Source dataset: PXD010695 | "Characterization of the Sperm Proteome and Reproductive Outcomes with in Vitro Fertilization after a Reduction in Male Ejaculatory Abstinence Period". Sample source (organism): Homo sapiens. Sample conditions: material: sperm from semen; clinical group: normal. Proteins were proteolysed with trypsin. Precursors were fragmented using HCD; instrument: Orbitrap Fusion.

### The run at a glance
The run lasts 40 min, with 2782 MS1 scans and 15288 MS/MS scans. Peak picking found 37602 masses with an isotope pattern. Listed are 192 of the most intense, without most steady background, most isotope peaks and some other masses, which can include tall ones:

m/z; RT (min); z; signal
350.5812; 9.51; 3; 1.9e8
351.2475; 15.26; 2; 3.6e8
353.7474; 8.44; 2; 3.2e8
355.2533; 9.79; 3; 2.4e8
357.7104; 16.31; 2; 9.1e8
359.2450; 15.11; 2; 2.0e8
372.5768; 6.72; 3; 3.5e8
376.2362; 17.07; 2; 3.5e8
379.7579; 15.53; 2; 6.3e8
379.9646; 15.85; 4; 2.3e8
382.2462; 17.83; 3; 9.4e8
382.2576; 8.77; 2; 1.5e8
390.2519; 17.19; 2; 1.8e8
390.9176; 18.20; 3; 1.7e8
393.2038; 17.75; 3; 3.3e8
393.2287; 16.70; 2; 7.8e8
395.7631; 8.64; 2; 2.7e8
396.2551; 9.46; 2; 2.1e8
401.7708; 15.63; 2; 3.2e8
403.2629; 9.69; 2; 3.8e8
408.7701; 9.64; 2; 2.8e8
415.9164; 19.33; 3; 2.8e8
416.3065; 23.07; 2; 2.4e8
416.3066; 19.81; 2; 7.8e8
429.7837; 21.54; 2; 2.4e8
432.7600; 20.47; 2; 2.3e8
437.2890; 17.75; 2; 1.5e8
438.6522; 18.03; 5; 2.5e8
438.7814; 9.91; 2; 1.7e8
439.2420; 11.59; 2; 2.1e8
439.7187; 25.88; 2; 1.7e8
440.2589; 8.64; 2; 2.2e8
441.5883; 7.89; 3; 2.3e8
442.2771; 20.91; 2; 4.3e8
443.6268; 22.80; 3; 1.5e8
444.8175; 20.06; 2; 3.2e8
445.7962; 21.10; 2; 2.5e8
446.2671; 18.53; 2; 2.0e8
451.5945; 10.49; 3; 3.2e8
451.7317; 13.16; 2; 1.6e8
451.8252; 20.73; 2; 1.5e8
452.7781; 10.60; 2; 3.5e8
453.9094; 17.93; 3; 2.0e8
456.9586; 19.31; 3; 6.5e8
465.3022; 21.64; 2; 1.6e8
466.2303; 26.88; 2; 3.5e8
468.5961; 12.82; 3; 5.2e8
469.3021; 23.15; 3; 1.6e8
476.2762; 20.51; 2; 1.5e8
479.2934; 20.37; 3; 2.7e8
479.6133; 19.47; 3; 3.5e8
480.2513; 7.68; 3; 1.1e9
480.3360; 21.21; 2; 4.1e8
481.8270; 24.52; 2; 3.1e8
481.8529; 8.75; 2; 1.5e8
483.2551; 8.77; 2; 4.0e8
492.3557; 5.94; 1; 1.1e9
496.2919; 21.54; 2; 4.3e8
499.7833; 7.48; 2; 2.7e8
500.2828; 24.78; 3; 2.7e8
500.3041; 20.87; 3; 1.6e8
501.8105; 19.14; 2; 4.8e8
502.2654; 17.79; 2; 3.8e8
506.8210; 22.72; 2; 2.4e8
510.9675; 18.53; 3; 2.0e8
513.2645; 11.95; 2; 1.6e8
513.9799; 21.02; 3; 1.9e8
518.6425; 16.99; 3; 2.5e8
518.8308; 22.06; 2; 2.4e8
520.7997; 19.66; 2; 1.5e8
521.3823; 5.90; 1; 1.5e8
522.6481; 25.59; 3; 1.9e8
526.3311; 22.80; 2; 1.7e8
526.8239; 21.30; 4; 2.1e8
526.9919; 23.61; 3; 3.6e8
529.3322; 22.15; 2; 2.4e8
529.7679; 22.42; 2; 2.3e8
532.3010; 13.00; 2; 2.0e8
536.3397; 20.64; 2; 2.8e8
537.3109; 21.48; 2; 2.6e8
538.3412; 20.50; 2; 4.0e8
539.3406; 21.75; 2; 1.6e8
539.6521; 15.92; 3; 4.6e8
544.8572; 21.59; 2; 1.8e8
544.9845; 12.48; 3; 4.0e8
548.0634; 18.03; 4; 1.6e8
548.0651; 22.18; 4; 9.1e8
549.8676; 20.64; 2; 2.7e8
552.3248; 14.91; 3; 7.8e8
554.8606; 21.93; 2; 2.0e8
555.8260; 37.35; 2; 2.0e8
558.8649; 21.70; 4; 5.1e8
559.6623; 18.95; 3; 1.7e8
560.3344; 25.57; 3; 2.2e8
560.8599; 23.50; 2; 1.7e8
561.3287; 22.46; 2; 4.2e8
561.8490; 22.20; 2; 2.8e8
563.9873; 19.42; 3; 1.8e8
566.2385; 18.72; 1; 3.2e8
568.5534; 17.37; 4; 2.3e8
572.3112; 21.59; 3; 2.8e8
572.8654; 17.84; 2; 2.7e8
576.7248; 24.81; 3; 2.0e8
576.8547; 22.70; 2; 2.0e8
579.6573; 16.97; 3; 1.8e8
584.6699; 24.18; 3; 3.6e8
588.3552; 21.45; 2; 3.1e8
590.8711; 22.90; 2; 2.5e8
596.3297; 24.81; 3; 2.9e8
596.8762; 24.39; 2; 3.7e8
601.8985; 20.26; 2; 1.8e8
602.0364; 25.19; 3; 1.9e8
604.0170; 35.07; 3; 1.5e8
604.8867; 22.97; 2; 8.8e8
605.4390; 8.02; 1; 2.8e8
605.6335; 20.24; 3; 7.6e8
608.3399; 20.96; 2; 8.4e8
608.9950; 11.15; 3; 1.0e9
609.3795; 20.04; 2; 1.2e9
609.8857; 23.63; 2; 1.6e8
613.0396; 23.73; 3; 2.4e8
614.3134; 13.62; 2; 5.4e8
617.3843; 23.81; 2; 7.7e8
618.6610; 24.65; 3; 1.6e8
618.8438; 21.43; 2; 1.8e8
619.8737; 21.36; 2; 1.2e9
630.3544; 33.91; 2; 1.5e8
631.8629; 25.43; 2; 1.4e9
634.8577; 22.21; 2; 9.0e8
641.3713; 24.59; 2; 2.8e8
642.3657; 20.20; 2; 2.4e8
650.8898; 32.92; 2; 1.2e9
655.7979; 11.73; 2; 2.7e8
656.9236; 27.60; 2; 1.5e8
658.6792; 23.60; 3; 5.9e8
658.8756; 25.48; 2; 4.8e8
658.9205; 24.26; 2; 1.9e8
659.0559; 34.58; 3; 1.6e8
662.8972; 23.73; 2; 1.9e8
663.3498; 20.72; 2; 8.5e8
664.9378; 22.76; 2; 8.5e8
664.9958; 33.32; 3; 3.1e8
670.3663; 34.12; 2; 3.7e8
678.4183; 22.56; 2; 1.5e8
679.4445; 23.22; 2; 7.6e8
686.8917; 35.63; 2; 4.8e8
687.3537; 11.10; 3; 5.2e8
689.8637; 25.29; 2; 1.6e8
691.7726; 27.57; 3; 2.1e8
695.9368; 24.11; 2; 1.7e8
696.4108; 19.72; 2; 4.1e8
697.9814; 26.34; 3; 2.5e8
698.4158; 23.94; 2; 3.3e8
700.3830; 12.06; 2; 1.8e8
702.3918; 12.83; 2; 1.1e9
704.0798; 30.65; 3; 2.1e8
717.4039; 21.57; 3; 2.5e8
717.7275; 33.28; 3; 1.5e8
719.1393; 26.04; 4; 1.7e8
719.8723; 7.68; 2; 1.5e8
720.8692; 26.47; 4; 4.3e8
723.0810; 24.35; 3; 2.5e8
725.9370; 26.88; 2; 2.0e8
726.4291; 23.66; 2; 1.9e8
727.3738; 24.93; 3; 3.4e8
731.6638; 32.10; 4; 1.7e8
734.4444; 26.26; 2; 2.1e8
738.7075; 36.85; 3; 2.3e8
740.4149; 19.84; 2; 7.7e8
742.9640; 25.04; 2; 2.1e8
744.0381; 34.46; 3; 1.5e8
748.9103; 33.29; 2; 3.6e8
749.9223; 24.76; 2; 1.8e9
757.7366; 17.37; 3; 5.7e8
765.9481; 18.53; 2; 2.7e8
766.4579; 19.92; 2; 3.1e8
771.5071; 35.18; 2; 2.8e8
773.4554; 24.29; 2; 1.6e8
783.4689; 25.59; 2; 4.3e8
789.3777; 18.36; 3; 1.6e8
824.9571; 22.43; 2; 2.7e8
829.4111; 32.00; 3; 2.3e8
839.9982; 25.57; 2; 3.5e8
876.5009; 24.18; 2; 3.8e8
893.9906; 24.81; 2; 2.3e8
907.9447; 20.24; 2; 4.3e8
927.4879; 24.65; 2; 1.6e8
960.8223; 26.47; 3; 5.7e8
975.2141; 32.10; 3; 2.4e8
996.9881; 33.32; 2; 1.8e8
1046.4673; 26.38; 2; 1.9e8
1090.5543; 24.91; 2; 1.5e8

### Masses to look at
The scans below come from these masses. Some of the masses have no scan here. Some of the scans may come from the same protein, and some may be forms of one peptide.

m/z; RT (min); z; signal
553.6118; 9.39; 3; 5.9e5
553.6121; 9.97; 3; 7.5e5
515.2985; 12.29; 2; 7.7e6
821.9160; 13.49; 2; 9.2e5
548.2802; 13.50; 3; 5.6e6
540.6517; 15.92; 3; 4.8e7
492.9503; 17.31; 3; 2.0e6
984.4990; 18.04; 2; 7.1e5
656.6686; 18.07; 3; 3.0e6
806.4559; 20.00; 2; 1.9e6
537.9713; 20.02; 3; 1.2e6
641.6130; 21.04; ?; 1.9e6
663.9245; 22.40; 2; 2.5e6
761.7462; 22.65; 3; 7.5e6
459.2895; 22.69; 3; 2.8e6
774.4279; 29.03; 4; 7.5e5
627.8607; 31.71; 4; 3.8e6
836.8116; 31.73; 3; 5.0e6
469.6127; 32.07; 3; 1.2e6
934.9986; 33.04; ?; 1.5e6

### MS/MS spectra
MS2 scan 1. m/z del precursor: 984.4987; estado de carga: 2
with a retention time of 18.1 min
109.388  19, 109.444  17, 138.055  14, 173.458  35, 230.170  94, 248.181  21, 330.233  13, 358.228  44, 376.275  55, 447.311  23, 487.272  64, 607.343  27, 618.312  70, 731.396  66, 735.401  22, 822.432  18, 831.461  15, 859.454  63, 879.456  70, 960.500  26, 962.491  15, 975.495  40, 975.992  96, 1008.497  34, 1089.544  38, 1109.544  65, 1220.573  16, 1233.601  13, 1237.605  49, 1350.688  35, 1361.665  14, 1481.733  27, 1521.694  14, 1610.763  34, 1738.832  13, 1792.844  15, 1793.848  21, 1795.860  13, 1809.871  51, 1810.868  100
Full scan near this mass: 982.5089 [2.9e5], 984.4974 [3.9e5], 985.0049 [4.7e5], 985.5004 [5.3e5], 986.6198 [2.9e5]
Possible identities:
1. (tmt)-QEMLQTEGSQC(cam)AK(tmt) [0.99]
Annotated peaks: 975.992 = p-NH3++, 230.170 = whole tag, 618.312 = b3, 879.456 = y6, 731.396 = b4, 1109.544 = y8, 487.272 = b2, 859.454 = b5, 376.275 = y1, 1237.605 = y9, 358.228 = b1, 975.495 = p-H2O++, 1089.544 = b7, 1350.688 = y10, 1610.763 = y12, 1008.497 = y7, 607.343 = y3, 1481.733 = y11, 960.500 = b6, 447.311 = y2, 735.401 = y4, 822.432 = y5, 1220.573 = y9-NH3, 831.461 = a5, 1521.694 = b11, 1361.665 = b10, 1233.601 = b9, 330.233 = a1

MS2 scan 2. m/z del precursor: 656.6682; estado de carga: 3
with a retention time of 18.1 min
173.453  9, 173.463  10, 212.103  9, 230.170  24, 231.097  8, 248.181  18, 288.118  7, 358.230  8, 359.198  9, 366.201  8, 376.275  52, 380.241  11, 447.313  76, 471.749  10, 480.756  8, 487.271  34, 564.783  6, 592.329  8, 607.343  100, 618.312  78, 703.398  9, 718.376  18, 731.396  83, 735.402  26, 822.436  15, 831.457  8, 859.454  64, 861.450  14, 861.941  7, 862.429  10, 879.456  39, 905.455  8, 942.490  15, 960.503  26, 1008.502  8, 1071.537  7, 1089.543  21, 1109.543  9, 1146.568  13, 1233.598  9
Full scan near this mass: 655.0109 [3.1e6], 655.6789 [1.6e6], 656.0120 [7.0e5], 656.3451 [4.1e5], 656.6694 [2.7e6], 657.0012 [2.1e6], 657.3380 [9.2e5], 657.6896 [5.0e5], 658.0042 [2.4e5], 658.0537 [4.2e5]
The same neutral mass as scan 1, at another charge and at about the same time. Recurring here: scan 1's y1, y2, y3, y4, y5, y6, y7 and y8.
Possible identities:
1. (tmt)-QEMLQTEGSQC(cam)AK(tmt) [0.99]
Annotated peaks: 607.343 = y3, 731.396 = b4, 618.312 = b3, 447.313 = y2, 859.454 = b5, 376.275 = y1, 879.456 = y6, 487.271 = b2, 735.402 = y4, 960.503 = b6, 230.170 = whole tag, 1089.543 = b7, 718.376 = y4-NH3, 942.490 = b6-H2O, 822.436 = y5, 861.450 = y6-H2O, 1146.568 = b8, 862.429 = y6-NH3, 1233.598 = b9, 1109.543 = y8, 703.398 = a4, 358.230 = b1, 231.097 = TE internal, 831.457 = a5, 1008.502 = y7, 288.118 = TEG internal, 1071.537 = b7-H2O

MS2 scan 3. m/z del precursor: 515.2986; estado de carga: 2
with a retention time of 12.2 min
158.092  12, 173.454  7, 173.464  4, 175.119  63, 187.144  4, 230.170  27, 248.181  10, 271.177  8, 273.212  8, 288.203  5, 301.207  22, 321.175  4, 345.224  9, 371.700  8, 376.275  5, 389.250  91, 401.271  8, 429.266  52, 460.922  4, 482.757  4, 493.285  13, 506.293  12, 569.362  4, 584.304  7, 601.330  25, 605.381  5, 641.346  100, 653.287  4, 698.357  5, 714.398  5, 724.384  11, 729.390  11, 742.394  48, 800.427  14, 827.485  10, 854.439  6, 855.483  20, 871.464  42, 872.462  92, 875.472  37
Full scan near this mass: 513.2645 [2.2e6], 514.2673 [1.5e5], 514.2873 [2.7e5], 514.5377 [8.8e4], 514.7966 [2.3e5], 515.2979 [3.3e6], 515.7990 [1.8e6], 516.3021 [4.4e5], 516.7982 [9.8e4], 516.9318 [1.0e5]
Possible identities:
1. (tmt)-AQPDTLR [0.99]
Annotated peaks: 641.346 = b4, 389.250 = y3, 175.119 = y1, 429.266 = b2, 742.394 = b5, 230.170 = whole tag, 601.330 = y5, 301.207 = b1, 855.483 = b6, 158.092 = y1-NH3, 506.293 = p-H2O++, 724.384 = b5-H2O, 729.390 = y6, 827.485 = a6, 273.212 = a1, 271.177 = y2-NH3, 401.271 = a2, 584.304 = y5-NH3, 288.203 = y2, 714.398 = a5

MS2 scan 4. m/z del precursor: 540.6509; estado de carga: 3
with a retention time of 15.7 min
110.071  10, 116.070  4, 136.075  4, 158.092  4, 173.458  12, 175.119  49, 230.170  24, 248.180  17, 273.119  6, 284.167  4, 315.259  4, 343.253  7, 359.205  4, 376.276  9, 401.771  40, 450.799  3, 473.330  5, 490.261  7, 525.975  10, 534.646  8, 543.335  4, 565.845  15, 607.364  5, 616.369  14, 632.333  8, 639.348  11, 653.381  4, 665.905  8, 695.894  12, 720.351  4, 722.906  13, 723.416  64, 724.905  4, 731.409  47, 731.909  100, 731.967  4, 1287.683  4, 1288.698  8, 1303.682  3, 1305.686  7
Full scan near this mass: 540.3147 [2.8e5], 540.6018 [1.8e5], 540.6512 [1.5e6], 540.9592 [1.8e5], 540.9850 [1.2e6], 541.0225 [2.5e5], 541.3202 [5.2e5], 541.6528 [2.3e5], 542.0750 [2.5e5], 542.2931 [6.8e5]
Possible identities:
1. (tmt)-LAEK(tmt)TETVDR [0.99]
Annotated peaks: 723.416 = b9++, 175.119 = y1, 230.170 = whole tag, 565.845 = b6++, 616.369 = b7++, 639.348 = y9++, 534.646 = p-H2O+++, 665.905 = b8++, 343.253 = b1, 490.261 = y4, 273.119 = y2-NH3, 607.364 = b7-H2O++, 158.092 = y1-NH3, 543.335 = b3, 720.351 = y6, 315.259 = a1, 450.799 = b4++

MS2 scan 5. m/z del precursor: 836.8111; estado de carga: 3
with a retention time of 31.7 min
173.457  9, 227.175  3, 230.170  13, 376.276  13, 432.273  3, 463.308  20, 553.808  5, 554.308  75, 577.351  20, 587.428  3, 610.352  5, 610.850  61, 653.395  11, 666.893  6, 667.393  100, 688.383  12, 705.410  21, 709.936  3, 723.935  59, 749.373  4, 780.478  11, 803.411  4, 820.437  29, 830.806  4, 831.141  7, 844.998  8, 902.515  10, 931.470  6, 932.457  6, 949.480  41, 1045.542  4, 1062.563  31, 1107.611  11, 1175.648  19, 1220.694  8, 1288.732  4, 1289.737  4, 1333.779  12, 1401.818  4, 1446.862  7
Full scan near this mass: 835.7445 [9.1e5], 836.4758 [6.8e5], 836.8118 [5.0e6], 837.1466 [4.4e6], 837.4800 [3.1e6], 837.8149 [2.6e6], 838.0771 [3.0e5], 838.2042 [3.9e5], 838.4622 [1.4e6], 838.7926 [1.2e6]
Possible identities:
1. (tmt)-K(tmt)FEEDLLLLEDQNSK(tmt) [0.99]
Annotated peaks: 667.393 = b7++, 554.308 = b5++, 610.850 = b6++, 723.935 = b8++, 949.480 = y6, 1062.563 = y7, 820.437 = y5, 705.410 = y4, 577.351 = y3, 463.308 = y2, 1175.648 = y8, 376.276 = y1, 230.170 = whole tag, 1333.779 = b7, 688.383 = y4-NH3, 1107.611 = b5, 780.478 = b9++, 902.515 = b11++, 1220.694 = b6, 844.998 = b10++, 1446.862 = b8, 831.141 = p-NH3+++, 932.457 = y6-NH3, 931.470 = y6-H2O, 803.411 = y5-NH3, 1289.737 = y9 iso1, 1401.818 = y10, 1045.542 = y7-NH3, 1288.732 = y9, 830.806 = p-H2O+++, 432.273 = b3++, 587.428 = b1, 227.175 = LL internal

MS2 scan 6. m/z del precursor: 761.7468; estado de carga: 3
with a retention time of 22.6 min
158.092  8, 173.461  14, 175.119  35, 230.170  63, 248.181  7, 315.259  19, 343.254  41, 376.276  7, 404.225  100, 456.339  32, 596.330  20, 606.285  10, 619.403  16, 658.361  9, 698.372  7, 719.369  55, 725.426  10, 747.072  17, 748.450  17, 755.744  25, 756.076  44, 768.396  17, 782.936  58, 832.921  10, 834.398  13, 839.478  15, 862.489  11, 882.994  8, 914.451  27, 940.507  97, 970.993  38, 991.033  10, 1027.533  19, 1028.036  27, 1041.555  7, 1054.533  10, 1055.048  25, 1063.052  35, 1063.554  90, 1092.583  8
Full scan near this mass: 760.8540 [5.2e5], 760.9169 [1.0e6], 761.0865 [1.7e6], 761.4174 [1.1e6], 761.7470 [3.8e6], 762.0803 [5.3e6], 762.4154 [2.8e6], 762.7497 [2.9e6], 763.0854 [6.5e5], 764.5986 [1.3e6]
Possible identities:
1. (tmt)-LLYENTEK(tmt)DLSDTQR [0.99]
Annotated peaks: 404.225 = y3, 940.507 = b12++, 230.170 = whole tag, 782.936 = b9++, 719.369 = y6, 756.076 = p-NH3+++, 343.254 = b1, 970.993 = y14++, 175.119 = y1, 456.339 = b2, 914.451 = y13++, 755.744 = p-H2O+++, 596.330 = y8++, 315.259 = a1, 748.450 = b4, 768.396 = y11++, 619.403 = b3, 839.478 = b10++, 834.398 = y7, 862.489 = b5, 606.285 = y5, 725.426 = b8++, 991.033 = b13++, 832.921 = y12++, 882.994 = b11++, 1092.583 = b7, 158.092 = y1-NH3

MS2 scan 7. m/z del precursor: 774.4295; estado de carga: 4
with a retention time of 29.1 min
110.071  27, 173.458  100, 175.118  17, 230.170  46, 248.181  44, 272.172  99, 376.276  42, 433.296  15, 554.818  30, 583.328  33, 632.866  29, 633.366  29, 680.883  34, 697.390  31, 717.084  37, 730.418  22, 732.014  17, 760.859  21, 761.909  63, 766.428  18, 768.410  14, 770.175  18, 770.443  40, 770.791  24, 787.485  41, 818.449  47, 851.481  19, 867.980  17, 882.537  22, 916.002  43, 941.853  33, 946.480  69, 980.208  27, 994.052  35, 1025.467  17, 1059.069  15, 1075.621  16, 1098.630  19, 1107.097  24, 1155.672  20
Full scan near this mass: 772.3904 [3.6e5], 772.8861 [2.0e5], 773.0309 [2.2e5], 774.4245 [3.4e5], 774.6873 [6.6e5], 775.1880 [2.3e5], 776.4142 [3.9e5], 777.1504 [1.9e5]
Possible identities:
1. (tmt)-RAPLASGPEGVEELVGK(tmt)PAFVMEPR [0.90]
Annotated peaks: 272.172 = y2, 946.480 = y8, 761.909 = b13++, 818.449 = b14++, 230.170 = whole tag, 916.002 = y14++, 717.084 = b17+++, 994.052 = y16++, 680.883 = y10++, 941.853 = b23+++, 583.328 = b10++, 697.390 = b12++, 554.818 = b9++, 633.366 = b11++ iso1, 632.866 = b11++, 1107.097 = y18++, 730.418 = y11++, 882.537 = b7, 851.481 = y13++, 770.175 = p-NH3++++, 175.118 = y1, 867.980 = b15++

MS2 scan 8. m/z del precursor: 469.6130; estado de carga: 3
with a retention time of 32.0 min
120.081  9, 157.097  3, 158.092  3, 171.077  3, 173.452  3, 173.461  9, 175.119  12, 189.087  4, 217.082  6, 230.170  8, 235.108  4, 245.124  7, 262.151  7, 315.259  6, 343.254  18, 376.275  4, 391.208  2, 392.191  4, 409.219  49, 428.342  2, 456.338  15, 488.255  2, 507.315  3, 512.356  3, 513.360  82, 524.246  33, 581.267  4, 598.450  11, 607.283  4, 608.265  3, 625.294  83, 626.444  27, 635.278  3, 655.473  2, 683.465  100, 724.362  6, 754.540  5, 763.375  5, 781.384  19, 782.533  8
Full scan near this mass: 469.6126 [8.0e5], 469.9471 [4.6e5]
Possible identities:
1. (tmt)-LLGLGVTDFSR [0.99]
Annotated peaks: 683.465 = b5, 625.294 = y5, 513.360 = b3, 409.219 = y3, 524.246 = y4, 626.444 = b4, 781.384 = y7, 343.254 = b1, 456.338 = b2, 175.119 = y1, 598.450 = a4, 120.081 = F immonium, 230.170 = whole tag, 782.533 = b6, 262.151 = y2, 245.124 = y2-NH3, 315.259 = a1, 217.082 = TD internal, 724.362 = y6, 754.540 = a6, 763.375 = y7-H2O, 235.108 = FS internal, 392.191 = y3-NH3, 607.283 = y5-H2O, 189.087 = TD-CO internal, 158.092 = y1-NH3, 157.097 = GV internal, 608.265 = y5-NH3, 655.473 = a5, 428.342 = a2, 391.208 = y3-H2O

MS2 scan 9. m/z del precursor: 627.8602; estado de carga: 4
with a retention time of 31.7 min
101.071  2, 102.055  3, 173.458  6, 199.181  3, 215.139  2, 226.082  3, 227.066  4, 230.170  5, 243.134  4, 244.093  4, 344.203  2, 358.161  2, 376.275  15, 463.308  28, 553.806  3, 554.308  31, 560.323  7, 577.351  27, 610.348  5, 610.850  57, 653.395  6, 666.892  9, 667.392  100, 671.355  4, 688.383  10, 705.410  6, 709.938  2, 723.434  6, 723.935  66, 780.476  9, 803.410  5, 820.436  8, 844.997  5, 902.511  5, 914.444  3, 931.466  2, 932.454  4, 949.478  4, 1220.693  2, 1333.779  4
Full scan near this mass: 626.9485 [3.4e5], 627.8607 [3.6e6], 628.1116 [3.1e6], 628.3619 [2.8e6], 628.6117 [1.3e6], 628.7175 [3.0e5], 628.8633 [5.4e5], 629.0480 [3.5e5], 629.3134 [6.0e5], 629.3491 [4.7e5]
Same neutral mass as scan 5, at another charge and at about the same time. Recurring here: scan 5's b10++, b11++, y1, y2, y3, y4, y5 and y6.
Possible identities:
1. (tmt)-K(tmt)FEEDLLLLEDQNSK(tmt) [0.99]
Annotated peaks: 667.392 = b7++, 723.935 = b8++, 610.850 = b6++, 554.308 = b5++, 463.308 = y2, 577.351 = y3, 376.275 = y1, 688.383 = y4-NH3, 780.476 = b9++, 820.436 = y5, 560.323 = y3-NH3, 705.410 = y4, 230.170 = whole tag, 803.410 = y5-NH3, 902.511 = b11++, 844.997 = b10++, 932.454 = y6-NH3, 1333.779 = b7, 244.093 = DQ internal, 949.478 = y6, 243.134 = LE internal, 102.055 = E immonium, 1220.693 = b6, 344.203 = y4-H2O++, 358.161 = EDL internal, 931.466 = y6-H2O, 215.139 = LE-CO internal, 101.071 = Q immonium

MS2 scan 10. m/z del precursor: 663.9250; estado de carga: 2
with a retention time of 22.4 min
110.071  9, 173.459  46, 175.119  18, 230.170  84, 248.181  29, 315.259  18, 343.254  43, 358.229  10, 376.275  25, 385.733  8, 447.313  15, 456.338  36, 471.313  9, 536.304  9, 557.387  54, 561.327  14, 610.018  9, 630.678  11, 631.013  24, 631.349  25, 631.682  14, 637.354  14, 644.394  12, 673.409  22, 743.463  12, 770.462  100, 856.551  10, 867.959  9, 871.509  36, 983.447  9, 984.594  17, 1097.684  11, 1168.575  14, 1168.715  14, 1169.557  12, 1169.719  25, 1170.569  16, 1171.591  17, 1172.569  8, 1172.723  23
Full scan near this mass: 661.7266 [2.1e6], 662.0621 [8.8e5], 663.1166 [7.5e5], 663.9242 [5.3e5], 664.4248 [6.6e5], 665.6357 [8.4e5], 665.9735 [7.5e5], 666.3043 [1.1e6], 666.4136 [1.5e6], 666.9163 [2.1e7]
Possible identities:
1. (tmt)-LITPPEAK(tmt) [0.99]
Annotated peaks: 770.462 = y5, 230.170 = whole tag, 557.387 = b3, 343.254 = b1, 456.338 = b2, 871.509 = y6, 376.275 = y1, 673.409 = y4, 315.259 = a1, 984.594 = y7, 447.313 = y2, 385.733 = y5++

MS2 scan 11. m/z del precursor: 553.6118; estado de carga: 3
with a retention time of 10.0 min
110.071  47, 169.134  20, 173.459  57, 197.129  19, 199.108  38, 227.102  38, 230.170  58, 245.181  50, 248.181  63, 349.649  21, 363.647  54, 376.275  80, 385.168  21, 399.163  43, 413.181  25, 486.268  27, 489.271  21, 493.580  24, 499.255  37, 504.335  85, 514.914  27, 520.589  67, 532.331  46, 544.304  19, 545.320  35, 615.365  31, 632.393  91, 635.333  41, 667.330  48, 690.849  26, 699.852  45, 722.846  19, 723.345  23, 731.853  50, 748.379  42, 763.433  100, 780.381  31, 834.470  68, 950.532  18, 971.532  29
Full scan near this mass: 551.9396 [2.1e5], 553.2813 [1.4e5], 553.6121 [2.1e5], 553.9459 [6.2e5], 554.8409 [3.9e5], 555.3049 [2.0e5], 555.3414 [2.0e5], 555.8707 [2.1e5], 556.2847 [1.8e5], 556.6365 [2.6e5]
Possible identities:
1. VPENTM(ox)HAMQQK(tmt) [0.99]
Annotated peaks: 763.433 = y4, 632.393 = y3, 504.335 = y2, 376.275 = y1, 834.470 = y5, 520.589 = y11+++, 230.170 = whole tag, 731.853 = y10++, 667.330 = y9++, 110.071 = H immonium, 699.852 = y10-CH4SO++, 748.379 = y11-CH4SO++, 635.333 = y9-CH4SO++, 227.102 = PE internal, 199.108 = PE-CO internal, 615.365 = y3-NH3, 780.381 = y11++, 971.532 = y6, 486.268 = y6++, 413.181 = b7++, 723.345 = y10-NH3++, 169.134 = a2, 722.846 = y10-H2O++, 197.129 = b2

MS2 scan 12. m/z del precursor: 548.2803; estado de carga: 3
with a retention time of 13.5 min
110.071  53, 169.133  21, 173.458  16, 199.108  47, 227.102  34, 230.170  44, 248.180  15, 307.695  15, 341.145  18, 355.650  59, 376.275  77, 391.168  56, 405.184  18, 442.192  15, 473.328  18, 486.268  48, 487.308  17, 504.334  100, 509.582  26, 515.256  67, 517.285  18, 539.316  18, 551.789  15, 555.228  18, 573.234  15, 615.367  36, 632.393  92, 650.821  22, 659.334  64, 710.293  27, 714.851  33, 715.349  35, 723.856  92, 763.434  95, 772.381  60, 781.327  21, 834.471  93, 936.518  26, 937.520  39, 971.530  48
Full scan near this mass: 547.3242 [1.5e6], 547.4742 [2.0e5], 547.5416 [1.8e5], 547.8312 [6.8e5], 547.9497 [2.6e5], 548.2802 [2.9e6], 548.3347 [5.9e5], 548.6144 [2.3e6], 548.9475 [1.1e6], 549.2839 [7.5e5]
Compared with scan 11, the neutral mass is about 15.99 Da lighter. The peaks in common include scan 11's y1, y2, y3, y4, y5, y6 and y6++. Moved by the same mass, divided by the ion's charge: scan 11's b7++ to 405.184, y9++ to 659.334, y10++ to 723.856, y11++ to 772.381, y11+++ to 515.256.
Possible identities:
1. VPENTMHAMQQK(tmt) [0.99]
Annotated peaks: 504.334 = y2, 763.434 = y4, 834.471 = y5, 723.856 = y10++, 632.393 = y3, 376.275 = y1, 515.256 = y11+++, 659.334 = y9++, 772.381 = y11++, 110.071 = H immonium, 486.268 = y6++, 971.530 = y6, 199.108 = PE-CO internal, 230.170 = whole tag, 615.367 = y3-NH3, 715.349 = y10-NH3++, 227.102 = PE internal, 714.851 = y10-H2O++, 710.293 = PENTMH internal, 650.821 = y9-NH3++, 169.133 = a2, 341.145 = PEN internal, 405.184 = b7++, 487.308 = y2-NH3, 551.789 = y7++, 573.234 = PENTM internal, 442.192 = PENT internal

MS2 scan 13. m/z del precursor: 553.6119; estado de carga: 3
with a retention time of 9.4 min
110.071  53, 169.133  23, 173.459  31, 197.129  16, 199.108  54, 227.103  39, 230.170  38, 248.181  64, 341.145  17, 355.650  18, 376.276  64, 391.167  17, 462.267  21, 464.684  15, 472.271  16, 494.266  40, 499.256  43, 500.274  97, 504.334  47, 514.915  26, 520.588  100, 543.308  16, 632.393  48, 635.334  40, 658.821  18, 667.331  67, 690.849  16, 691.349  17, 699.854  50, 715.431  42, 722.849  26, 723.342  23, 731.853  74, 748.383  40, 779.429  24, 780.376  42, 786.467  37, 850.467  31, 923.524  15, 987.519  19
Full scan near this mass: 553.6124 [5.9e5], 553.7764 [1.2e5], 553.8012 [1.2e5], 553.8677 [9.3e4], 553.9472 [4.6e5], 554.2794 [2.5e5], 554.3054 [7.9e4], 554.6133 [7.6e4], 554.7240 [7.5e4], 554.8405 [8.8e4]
The same precursor as scan 11. A modification may sit on another residue here, which would move the fragments between the two sites. Recurring here: that scan's b2, y1, y2, y3, y9++, y10++, y11++ and y11+++.
Possible identities:
1. VPENTMHAM(ox)QQK(tmt) [0.99]
Annotated peaks: 520.588 = y11+++, 731.853 = y10++, 667.331 = y9++, 376.276 = y1, 199.108 = PE-CO internal, 110.071 = H immonium, 699.854 = y10-CH4SO++, 632.393 = y3, 504.334 = y2, 715.431 = y4-CH4SO, 780.376 = y11++, 494.266 = y6++, 748.383 = y11-CH4SO++, 635.334 = y9-CH4SO++, 227.103 = PE internal, 230.170 = whole tag, 786.467 = y5-CH4SO, 850.467 = y5, 722.849 = y10-H2O++, 779.429 = y4, 169.133 = a2, 723.342 = y10-NH3++, 462.267 = y6-CH4SO++, 987.519 = y6, 658.821 = y9-NH3++, 341.145 = PEN internal, 197.129 = b2, 923.524 = y6-CH4SO

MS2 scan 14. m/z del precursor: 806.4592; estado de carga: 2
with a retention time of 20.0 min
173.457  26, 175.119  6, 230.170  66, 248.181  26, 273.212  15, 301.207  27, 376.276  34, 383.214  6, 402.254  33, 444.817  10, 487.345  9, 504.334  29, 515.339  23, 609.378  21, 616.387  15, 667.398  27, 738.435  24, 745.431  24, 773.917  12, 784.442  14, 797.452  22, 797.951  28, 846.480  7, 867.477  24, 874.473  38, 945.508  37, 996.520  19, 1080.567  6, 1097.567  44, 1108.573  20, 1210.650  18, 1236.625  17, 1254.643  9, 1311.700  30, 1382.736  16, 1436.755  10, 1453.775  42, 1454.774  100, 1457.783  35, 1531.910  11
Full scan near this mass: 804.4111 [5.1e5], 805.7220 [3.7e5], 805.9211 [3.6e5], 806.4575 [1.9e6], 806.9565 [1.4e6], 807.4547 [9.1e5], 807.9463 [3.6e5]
Possible identities:
1. (tmt)-ATITEEAYQK(tmt) [0.90]
Annotated peaks: 230.170 = whole tag, 1097.567 = y7, 874.473 = b6, 945.508 = b7, 376.276 = y1, 402.254 = b2, 1311.700 = y9, 504.334 = y2, 797.951 = p-H2O++ iso1, 667.398 = y3, 301.207 = b1, 745.431 = b5, 867.477 = y5, 738.435 = y4, 515.339 = b3, 797.452 = p-H2O++, 1108.573 = b8, 996.520 = y6, 1210.650 = y8, 1236.625 = b9, 616.387 = b4, 273.212 = a1, 487.345 = a3, 846.480 = a6

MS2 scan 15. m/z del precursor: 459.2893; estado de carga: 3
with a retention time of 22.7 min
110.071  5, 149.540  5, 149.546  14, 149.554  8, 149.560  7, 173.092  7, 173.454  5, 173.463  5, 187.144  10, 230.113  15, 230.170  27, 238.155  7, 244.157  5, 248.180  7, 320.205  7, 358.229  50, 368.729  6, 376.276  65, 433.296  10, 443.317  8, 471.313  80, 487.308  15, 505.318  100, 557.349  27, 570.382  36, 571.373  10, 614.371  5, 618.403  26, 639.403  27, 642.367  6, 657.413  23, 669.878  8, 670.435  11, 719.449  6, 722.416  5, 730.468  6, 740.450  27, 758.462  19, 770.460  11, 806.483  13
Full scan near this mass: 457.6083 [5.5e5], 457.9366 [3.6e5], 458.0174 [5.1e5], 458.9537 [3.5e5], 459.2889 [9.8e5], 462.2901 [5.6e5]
Possible identities:
1. (tmt)-QLVSTLEK(tmt) [0.99]
Annotated peaks: 505.318 = y2, 471.313 = b2, 376.276 = y1, 358.229 = b1, 570.382 = b3, 639.403 = b4-H2O, 740.450 = b5-H2O, 230.170 = whole tag, 618.403 = y3, 657.413 = b4, 758.462 = b5, 487.308 = y2-H2O, 806.483 = y5, 443.317 = a2, 730.468 = a5, 719.449 = y4, 244.157 = y2-H2O++

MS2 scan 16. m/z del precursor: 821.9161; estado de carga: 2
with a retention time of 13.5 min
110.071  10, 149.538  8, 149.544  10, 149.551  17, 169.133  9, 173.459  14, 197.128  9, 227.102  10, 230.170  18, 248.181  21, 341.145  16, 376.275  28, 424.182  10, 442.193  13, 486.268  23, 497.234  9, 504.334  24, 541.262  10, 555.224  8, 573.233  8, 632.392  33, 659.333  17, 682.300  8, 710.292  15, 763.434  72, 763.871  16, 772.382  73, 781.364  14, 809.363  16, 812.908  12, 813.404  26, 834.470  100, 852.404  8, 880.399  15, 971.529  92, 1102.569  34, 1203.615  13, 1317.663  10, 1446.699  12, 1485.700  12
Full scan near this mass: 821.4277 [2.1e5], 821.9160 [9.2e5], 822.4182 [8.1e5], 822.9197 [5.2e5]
The same neutral mass as scan 12, at another charge and at about the same time. Shared peaks include scan 12's y2, y3, y4, y5, y6, y6++, y9++ and y11++.
Possible identities:
1. VPENTMHAMQQK(tmt) [0.99]
Annotated peaks: 834.470 = y5, 971.529 = y6, 772.382 = y11++, 763.434 = y4, 1102.569 = y7, 632.392 = y3, 376.275 = y1, 813.404 = p-NH3++, 504.334 = y2, 486.268 = y6++, 230.170 = whole tag, 659.333 = y9++, 763.871 = y11-NH3++, 809.363 = b7, 341.145 = PEN internal, 880.399 = b8, 710.292 = PENTMH internal, 781.364 = a7, 442.193 = PENT internal, 1203.615 = y8, 1446.699 = y10, 812.908 = p-H2O++, 1317.663 = y9, 541.262 = b5, 227.102 = PE internal, 110.071 = H immonium, 169.133 = a2, 197.128 = b2, 573.233 = PENTM internal, 852.404 = a8

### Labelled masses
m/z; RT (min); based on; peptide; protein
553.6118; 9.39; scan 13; VPENTMHAM(ox)QQK(tmt); ACTN1
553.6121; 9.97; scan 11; VPENTM(ox)HAMQQK(tmt); ACTN1
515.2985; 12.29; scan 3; (tmt)-AQPDTLR; RHOG
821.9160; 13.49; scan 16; VPENTMHAMQQK(tmt); ACTN1
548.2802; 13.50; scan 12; VPENTMHAMQQK(tmt); ACTN1
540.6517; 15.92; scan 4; (tmt)-LAEK(tmt)TETVDR; MYH14
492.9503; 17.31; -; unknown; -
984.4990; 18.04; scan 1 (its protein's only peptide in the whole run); (tmt)-QEMLQTEGSQC(cam)AK(tmt); ATP6V1H (rests on one peptide)
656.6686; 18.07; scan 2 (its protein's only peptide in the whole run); (tmt)-QEMLQTEGSQC(cam)AK(tmt); ATP6V1H (rests on one peptide)
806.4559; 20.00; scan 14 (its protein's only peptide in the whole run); (tmt)-ATITEEAYQK(tmt); PDE4D (rests on one peptide)
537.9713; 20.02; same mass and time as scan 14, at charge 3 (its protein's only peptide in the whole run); (tmt)-ATITEEAYQK(tmt); PDE4D (rests on one peptide)
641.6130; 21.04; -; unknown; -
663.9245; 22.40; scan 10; (tmt)-LITPPEAK(tmt); EFHB
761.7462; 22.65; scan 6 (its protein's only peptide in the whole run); (tmt)-LLYENTEK(tmt)DLSDTQR; TSGA10 (rests on one peptide)
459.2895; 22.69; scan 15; (tmt)-QLVSTLEK(tmt); MYH14
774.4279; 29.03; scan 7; (tmt)-RAPLASGPEGVEELVGK(tmt)PAFVMEPR; EFHB
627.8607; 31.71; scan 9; (tmt)-K(tmt)FEEDLLLLEDQNSK(tmt); MYH14
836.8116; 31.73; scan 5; (tmt)-K(tmt)FEEDLLLLEDQNSK(tmt); MYH14
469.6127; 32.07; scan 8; (tmt)-LLGLGVTDFSR; MYH14
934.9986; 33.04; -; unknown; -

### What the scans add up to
- Scans 4, 5, 8, 9 and 15: 4 peptides of Myosin-14 (MYH14, Q7Z406). These scans cover residues 403-413, 999-1013, 1425-1434 and 1458-1465 of its 1995 residues.
- Scans 7 and 10: 2 peptides of EF-hand domain-containing family member B (EFHB, Q8N7U6). These scans cover residues 144-168 and 285-292 of its 833 residues.